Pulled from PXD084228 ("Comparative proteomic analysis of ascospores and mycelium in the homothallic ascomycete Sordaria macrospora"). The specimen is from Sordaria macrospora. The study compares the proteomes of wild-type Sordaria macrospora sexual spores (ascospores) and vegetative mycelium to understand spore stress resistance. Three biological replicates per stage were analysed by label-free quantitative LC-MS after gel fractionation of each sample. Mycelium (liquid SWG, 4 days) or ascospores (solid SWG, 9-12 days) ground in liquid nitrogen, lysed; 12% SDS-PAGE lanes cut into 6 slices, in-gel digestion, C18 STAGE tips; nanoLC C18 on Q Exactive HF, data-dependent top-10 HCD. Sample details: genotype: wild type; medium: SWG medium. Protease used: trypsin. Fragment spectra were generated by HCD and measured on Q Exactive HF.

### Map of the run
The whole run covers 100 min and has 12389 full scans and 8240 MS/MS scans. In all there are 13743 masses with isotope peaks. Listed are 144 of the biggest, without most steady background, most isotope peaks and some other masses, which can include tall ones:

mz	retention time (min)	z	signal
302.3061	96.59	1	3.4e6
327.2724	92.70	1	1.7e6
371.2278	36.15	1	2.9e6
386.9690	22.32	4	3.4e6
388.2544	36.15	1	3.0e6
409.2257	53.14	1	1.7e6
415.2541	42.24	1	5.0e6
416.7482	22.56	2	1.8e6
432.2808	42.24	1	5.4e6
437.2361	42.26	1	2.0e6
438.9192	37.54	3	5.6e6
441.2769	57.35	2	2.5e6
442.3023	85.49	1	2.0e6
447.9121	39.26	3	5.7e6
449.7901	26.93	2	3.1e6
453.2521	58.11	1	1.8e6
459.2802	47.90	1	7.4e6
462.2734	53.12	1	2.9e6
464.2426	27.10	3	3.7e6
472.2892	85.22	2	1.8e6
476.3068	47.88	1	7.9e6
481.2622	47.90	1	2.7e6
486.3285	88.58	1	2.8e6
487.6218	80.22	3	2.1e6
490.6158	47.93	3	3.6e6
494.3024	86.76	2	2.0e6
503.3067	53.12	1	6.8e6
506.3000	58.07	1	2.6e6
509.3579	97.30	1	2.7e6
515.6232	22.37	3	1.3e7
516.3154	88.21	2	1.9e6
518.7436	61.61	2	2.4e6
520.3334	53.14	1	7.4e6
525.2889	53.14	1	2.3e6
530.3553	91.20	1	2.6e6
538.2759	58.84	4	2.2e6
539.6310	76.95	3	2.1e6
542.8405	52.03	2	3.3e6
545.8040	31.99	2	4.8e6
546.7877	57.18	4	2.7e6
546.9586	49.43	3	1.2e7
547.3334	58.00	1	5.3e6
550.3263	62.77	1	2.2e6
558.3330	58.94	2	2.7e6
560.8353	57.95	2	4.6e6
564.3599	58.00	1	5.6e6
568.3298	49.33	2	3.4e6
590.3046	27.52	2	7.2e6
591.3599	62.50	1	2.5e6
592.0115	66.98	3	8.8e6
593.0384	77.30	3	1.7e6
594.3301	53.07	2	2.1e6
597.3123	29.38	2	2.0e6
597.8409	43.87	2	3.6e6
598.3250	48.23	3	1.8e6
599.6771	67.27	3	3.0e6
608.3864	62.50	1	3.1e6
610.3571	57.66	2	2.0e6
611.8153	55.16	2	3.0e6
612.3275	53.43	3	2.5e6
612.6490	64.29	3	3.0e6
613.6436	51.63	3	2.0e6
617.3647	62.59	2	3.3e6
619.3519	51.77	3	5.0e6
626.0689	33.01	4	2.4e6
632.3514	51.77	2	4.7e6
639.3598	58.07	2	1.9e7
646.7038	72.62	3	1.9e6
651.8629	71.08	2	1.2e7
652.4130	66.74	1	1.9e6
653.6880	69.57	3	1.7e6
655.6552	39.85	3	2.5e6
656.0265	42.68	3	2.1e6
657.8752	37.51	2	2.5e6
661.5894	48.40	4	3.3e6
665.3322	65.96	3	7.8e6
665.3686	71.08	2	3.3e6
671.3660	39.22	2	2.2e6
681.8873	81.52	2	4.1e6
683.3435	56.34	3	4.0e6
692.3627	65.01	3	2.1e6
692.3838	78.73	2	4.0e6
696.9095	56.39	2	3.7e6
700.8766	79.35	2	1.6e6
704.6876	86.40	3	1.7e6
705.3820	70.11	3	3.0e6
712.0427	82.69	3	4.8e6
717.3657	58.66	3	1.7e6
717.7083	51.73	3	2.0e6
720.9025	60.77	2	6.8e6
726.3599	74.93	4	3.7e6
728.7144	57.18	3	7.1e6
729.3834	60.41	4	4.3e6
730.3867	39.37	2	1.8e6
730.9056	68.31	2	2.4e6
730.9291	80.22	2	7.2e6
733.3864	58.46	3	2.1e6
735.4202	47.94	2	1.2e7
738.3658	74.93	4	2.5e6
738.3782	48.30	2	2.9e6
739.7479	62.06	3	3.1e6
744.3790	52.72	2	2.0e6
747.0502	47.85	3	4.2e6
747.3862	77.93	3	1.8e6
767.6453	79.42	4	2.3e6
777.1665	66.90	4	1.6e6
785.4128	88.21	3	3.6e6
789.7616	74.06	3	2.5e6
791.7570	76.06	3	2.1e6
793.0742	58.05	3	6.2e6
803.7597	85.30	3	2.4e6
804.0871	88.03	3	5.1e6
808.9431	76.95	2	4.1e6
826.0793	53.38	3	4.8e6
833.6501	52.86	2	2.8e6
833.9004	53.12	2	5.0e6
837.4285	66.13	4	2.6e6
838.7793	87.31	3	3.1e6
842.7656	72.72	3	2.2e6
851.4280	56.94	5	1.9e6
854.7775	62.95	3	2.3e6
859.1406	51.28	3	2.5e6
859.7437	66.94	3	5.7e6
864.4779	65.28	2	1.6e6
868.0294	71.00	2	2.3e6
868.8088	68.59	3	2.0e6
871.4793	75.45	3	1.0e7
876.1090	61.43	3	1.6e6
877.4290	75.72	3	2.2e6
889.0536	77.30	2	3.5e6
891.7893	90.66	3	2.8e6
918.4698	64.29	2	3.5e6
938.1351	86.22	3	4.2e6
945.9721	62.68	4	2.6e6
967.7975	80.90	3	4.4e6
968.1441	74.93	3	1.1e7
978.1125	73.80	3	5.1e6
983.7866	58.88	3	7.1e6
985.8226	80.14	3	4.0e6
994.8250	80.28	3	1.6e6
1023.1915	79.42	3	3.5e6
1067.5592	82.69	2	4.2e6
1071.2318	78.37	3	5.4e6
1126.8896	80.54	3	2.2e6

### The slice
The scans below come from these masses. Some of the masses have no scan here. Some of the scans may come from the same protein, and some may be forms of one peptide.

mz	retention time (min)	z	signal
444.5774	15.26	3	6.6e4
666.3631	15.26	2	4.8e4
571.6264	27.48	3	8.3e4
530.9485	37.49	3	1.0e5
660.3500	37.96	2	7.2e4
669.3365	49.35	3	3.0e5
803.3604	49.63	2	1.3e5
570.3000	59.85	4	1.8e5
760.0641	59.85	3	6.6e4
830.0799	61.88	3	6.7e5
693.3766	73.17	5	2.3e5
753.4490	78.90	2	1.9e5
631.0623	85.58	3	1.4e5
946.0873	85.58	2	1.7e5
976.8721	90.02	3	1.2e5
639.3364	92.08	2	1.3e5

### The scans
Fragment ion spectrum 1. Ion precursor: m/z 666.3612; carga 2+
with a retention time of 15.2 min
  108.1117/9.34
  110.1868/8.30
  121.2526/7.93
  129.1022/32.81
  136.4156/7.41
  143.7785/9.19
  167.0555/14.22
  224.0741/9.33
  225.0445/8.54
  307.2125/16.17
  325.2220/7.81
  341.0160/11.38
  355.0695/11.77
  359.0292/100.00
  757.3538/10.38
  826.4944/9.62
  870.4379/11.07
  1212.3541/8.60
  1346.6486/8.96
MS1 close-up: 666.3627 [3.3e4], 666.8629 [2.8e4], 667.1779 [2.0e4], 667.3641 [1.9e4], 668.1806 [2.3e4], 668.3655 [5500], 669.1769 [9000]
Ion assignments: y1-H2O+ (129.1022), b3-H2O+ (307.2125), b3+ (325.2220), y7+ (757.3538), y8+ (870.4379)
Suggested sequence: KPVHLTAAM(ox)GYK [90%]

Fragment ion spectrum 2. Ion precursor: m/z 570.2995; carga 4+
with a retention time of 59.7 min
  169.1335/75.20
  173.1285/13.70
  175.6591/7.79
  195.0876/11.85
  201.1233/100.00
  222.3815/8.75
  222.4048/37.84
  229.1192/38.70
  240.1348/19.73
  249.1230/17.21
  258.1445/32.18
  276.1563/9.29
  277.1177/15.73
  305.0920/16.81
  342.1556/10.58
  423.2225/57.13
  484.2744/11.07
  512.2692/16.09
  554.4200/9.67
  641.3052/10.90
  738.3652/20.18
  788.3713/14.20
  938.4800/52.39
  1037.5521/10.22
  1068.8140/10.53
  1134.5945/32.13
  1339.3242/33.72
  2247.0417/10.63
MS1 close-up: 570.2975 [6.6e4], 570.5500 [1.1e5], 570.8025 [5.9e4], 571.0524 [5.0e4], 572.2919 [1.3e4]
Ion assignments: int GH (195.0876), a2+ (201.1233), b2+ (229.1192), int EF-CO (249.1230), y2-H2O+ (258.1445), y2+ (276.1563), int EF (277.1177), int FGH (342.1556), y3+ (423.2225), int PVSID (512.2692), y6+ (738.3652), y8+ (938.4800), y9+ (1037.5521), y10+ (1134.5945)
Suggested sequence: VEFGHGLFEKPVSIDSIFEK [90%]

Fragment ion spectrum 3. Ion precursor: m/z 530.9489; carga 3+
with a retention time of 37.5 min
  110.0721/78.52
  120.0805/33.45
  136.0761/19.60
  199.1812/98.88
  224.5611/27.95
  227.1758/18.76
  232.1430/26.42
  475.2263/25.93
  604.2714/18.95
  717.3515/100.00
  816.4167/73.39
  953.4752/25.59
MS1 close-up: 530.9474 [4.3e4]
Ion assignments: imm(H) (110.0721), imm(F) (120.0805), imm(Y) (136.0761), a2+ (199.1812), b2+ (227.1758), y2+ (232.1430), y5+ (475.2263), y6+ (604.2714), y7+ (717.3515), y8+ (816.4167), y9+ (953.4752)
Suggested sequence: IIYTFHVIEGGEGR [99%]

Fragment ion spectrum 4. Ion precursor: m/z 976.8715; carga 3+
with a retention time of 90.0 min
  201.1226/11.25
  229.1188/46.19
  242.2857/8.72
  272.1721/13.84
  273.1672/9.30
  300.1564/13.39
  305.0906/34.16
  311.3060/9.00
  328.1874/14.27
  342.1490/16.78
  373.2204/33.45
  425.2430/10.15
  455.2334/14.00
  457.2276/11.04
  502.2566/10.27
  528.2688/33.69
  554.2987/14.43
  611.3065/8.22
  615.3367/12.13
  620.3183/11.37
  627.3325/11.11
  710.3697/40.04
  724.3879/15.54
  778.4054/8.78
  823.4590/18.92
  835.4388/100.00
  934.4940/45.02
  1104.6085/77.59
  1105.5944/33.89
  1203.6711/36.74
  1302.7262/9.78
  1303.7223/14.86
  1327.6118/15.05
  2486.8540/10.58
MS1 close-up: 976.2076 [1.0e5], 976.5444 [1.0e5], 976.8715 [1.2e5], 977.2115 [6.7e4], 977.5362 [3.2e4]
Ion assignments: a2+ (201.1226), b2+ (229.1188), y2+ (272.1721), int VEA (300.1564), b3+ (328.1874), int PPM(ox) (342.1490), y3+ (373.2204), int PPM(ox)I (455.2334), b4+ (457.2276), y4+ (502.2566), b5+ (528.2688), int PPM(ox)IV (554.2987), y5+ (615.3367), b6+ (627.3325), b7-H2O+ (710.3697), y6+ (778.4054), b8-H2O+ (823.4590), y7+ (835.4388), y8+ (934.4940), y10+ (1104.6085), y11+ (1203.6711), y12+ (1302.7262), y12+ isotope (1303.7223)
Suggested sequence: EVVEAVTIIDTPPM(ox)IVVGLVGYIETPR as its M+2 isotope [99%]

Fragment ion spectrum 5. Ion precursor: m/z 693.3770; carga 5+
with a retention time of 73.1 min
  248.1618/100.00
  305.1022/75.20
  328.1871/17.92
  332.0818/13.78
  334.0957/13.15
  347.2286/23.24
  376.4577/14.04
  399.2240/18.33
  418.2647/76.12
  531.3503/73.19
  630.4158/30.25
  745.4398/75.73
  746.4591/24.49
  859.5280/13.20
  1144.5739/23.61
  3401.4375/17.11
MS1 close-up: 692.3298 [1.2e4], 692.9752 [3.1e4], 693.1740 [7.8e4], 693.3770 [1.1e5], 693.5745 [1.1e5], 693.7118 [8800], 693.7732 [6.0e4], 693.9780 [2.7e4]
Ion assignments: y2+ (248.1618), int VID (328.1871), y3+ (347.2286), int DVIA (399.2240), y4+ (418.2647), y5+ (531.3503), y6+ (630.4158), y7+ (745.4398), b10+ (1144.5739)
Suggested sequence: VEFGHGLFEKPVSIDSIFEKDEVIDVIAVTK as its M+2 isotope [60%] or none of these [40%]

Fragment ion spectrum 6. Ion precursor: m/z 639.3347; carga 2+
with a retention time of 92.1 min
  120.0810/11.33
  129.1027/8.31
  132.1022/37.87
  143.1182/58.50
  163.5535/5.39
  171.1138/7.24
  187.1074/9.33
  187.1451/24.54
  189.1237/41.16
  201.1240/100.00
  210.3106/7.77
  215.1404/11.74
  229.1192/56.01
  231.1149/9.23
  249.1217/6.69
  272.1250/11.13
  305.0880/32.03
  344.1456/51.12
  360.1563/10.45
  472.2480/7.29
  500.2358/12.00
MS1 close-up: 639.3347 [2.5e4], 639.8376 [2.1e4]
Ion assignments: imm(F) (120.0810), y1+ (132.1022), y2-H2O+ (171.1138), int TL-CO (187.1451), y2+ (189.1237), a2+ (201.1240), int TL (215.1404), b2+ (229.1192), int FT-H2O (231.1149), int FT (249.1217), int DVG (272.1250), b3+ (344.1456), b5+ (500.2358)
Suggested sequence: DIDVGVEFTLGI [90%]

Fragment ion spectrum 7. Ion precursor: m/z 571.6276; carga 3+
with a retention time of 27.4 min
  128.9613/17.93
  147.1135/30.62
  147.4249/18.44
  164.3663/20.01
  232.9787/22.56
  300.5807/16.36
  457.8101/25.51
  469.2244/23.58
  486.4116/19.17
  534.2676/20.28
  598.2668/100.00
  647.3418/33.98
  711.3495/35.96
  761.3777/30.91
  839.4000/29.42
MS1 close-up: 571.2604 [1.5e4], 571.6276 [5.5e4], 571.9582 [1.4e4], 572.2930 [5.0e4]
Ion assignments: y1+ (147.1135), b4+ (469.2244), b5-CH4SO+ (534.2676), b5+ (598.2668), y7+ (647.3418), b6+ (711.3495), y8+ (761.3777), b7+ (839.4000)
Suggested sequence: AHLM(ox)EIQINGGSIADK [90%]

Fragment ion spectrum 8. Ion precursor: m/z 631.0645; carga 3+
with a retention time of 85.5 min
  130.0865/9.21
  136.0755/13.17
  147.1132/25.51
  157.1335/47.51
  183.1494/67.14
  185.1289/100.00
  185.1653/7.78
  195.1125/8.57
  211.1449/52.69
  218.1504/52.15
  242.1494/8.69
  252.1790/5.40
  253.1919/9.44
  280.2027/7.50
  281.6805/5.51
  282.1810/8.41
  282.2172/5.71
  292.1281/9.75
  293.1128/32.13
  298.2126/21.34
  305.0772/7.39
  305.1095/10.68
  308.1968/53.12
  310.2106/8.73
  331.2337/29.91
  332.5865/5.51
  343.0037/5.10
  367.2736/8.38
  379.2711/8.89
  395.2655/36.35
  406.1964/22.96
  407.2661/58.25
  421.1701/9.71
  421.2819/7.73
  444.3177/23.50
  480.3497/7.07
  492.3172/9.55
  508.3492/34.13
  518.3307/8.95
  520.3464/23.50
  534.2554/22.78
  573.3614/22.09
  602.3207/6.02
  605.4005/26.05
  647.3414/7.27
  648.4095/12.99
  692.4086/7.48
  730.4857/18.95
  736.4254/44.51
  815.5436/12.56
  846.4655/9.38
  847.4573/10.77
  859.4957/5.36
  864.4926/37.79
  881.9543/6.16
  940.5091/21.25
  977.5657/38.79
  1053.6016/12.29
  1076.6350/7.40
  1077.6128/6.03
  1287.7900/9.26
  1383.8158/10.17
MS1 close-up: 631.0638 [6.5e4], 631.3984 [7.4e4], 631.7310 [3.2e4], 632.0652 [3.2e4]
Ion assignments: y1-NH3+ (130.0865), imm(Y) (136.0755), y1+ (147.1132), a2+ (157.1335), int LP-CO (183.1494), b2+ (185.1289), int PP (195.1125), int LP (211.1449), y2+ (218.1504), int LQ (242.1494), b3-H2O+ (280.2027), int ALP (282.1810), int QY (292.1281), int YE (293.1128), b3+ (298.2126), int PIP (308.1968), int PIV (310.2106), y3+ (331.2337), a4+ (367.2736), b4+ (395.2655), int YEI (406.1964), int PPIV (407.2661), int QYE (421.1701), int LPIP (421.2819), y4+ (444.3177), b5+ (508.3492), int PIPPI (518.3307), int PPIVL (520.3464), int LQYE (534.2554), y5+ (573.3614), b6+ (605.4005), int PPIVLQ (648.4095), y12++ (692.4086), y6+ (736.4254), b8+ (815.5436), y7-H2O+ (846.4655), y7-NH3+ (847.4573), y7+ (864.4926), y8+ (977.5657), y9+ (1076.6350), y12+ (1383.8158)
Suggested sequence: LALPIPPIVLQYEIIAK [99%]

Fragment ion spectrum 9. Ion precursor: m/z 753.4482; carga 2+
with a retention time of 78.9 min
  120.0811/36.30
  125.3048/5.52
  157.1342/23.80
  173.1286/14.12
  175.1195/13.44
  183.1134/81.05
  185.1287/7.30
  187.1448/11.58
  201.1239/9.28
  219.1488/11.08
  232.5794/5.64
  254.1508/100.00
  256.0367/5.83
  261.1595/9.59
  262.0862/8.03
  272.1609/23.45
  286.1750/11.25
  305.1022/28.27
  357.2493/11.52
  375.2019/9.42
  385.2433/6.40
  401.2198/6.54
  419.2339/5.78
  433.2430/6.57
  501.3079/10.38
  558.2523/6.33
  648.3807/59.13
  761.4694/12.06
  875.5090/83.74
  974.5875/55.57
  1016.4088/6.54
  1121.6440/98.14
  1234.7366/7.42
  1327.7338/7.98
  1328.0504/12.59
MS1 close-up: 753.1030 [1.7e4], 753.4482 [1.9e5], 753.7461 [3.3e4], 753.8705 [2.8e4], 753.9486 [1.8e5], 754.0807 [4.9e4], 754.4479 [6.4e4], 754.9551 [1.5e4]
Ion assignments: imm(F) (120.0811), int AI-CO (157.1342), a2+ (173.1286), y1+ (175.1195), b2-H2O+ (183.1134), int AI (185.1287), b2+ (201.1239), b3-H2O+ (254.1508), int IF (261.1595), b3+ (272.1609), int TAI (286.1750), a4+ (357.2493), int NIF (375.2019), b4+ (385.2433), int TAIF (433.2430), y5+ (501.3079), y6+ (648.3807), y7+ (761.4694), y8+ (875.5090), y9+ (974.5875), y10+ (1121.6440), y11+ (1234.7366)
Suggested sequence: VTAIFVNIFGGIVR [99%]

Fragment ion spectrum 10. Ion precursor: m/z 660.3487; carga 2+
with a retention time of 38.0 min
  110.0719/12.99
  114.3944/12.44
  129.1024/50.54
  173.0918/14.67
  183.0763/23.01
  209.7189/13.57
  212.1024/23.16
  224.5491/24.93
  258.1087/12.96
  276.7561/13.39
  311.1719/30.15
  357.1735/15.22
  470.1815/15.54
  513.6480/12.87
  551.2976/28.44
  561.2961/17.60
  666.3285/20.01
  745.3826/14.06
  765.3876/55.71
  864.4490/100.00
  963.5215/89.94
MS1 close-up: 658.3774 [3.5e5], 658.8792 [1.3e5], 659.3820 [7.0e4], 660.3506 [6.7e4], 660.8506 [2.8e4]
Ion assignments: a2+ (173.0918), b2-H2O+ (183.0763), b3+ (258.1087), b4+ (357.1735), y4+ (551.2976), y5+ (666.3285), y6+ (765.3876), y7+ (864.4490), y8+ (963.5215)
Suggested sequence: EAGVVVVDVNYR [90%]

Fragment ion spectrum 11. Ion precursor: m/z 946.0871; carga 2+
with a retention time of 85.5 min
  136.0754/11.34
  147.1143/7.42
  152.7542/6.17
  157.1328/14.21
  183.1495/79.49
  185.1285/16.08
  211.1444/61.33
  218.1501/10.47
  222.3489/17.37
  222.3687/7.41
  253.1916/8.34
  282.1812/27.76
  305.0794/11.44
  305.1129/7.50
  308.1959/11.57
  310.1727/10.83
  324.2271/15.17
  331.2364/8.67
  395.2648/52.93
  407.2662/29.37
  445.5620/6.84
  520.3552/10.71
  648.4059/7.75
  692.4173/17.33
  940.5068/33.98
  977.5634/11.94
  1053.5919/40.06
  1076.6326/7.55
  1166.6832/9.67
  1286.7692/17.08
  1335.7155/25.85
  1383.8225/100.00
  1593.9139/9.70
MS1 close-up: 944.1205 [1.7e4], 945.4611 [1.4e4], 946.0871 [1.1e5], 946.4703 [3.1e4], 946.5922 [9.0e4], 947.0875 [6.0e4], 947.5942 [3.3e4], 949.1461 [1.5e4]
The same neutral mass as scan 8, at another charge and at about the same time. The peaks in common include scan 8's b4+, y1+, y2+, y3+, y8+, y9+, y12+ and y12++.
Ion assignments: imm(Y) (136.0754), y1+ (147.1143), a2+ (157.1328), b2+ (185.1285), y2+ (218.1501), int ALP (282.1812), int PIP (308.1959), int LPI (324.2271), y3+ (331.2364), b4+ (395.2648), int PPIV (407.2662), int PPIVLQ (648.4059), y12++ (692.4173), y8+ (977.5634), y9+ (1076.6326), y11+ (1286.7692), y12+ (1383.8225)
Suggested sequence: LALPIPPIVLQYEIIAK [90%] or LAPLIPPIVLQYEIIAK [10%]

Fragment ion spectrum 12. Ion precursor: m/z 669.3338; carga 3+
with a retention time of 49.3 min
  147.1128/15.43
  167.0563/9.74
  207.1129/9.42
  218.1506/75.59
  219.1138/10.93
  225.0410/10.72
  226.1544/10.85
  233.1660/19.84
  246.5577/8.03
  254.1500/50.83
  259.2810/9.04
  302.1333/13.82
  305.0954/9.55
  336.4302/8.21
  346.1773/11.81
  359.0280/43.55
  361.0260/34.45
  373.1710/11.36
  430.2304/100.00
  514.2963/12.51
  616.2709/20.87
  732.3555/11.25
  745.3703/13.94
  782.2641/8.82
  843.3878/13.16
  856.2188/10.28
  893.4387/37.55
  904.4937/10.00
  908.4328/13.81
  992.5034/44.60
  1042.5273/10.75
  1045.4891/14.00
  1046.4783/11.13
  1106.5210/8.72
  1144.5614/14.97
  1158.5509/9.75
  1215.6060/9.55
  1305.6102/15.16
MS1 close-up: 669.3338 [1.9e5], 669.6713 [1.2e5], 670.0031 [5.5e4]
Ion assignments: y1+ (147.1128), y2+ (218.1506), int FA (219.1138), b3-H2O+ (254.1500), int SDV (302.1333), int ASDV (373.1710), y4+ (430.2304), y7+ (745.3703), y8+ (908.4328), y9+ (1045.4891), y10+ (1144.5614), y11+ (1215.6060)
Suggested sequence: GTIFASDVAVHYSLDPDAK [90%]

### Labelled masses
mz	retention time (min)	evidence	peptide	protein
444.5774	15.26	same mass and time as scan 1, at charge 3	KPVHLTAAM(ox)GYK	Large ribosomal subunit protein uL3 (A0A8S8ZHN6)
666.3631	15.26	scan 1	KPVHLTAAM(ox)GYK	Large ribosomal subunit protein uL3 (A0A8S8ZHN6)
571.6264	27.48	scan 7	AHLM(ox)EIQINGGSIADK	Large ribosomal subunit protein uL3 (A0A8S8ZHN6)
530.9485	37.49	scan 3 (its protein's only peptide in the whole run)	IIYTFHVIEGGEGR	Phytanoyl-CoA dioxygenase (A0A8S8ZDE0) (rests on one peptide)
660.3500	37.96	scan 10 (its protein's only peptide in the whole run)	EAGVVVVDVNYR	Alpha/beta hydrolase fold-3 domain-containing protein (A0A8S8ZJM6) (rests on one peptide)
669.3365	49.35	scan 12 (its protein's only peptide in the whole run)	GTIFASDVAVHYSLDPDAK	Amidohydrolase-related domain-containing protein (A0A8S9A0V4) (rests on one peptide)
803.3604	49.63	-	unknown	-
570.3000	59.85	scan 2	VEFGHGLFEKPVSIDSIFEK	Large ribosomal subunit protein uL3 (A0A8S8ZHN6)
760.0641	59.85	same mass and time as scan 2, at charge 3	VEFGHGLFEKPVSIDSIFEK	Large ribosomal subunit protein uL3 (A0A8S8ZHN6)
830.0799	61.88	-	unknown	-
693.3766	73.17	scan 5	VEFGHGLFEKPVSIDSIFEKDEVIDVIAVTK as its M+2 isotope (uncertain)	Large ribosomal subunit protein uL3 (A0A8S8ZHN6), if the peptide is right
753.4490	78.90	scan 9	VTAIFVNIFGGIVR	Succinate--CoA ligase [ADP-forming] subunit beta, mitochondrial (A0A8S8ZFW9)
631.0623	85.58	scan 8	LALPIPPIVLQYEIIAK	phosphoserine transaminase (A0A8S9A163)
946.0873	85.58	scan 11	LALPIPPIVLQYEIIAK	phosphoserine transaminase (A0A8S9A163)
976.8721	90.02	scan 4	EVVEAVTIIDTPPM(ox)IVVGLVGYIETPR as its M+2 isotope	Large ribosomal subunit protein uL3 (A0A8S8ZHN6)
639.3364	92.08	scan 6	DIDVGVEFTLGI	Succinate--CoA ligase [ADP-forming] subunit beta, mitochondrial (A0A8S8ZFW9)

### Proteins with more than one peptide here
- Scans 1, 2, 4 and 7: 4 peptides of Large ribosomal subunit protein uL3 (SMACR_04198, A0A8S8ZHN6). These scans cover residues 39-50, 71-97 and 177-212 of its 392 residues. Scan 5 may belong here too.
- Scans 6 and 9: 2 peptides of Succinate--CoA ligase [ADP-forming] subunit beta, mitochondrial (SMACR_00014, A0A8S8ZFW9). These scans cover residues 354-367 and 436-447 of its 447 residues.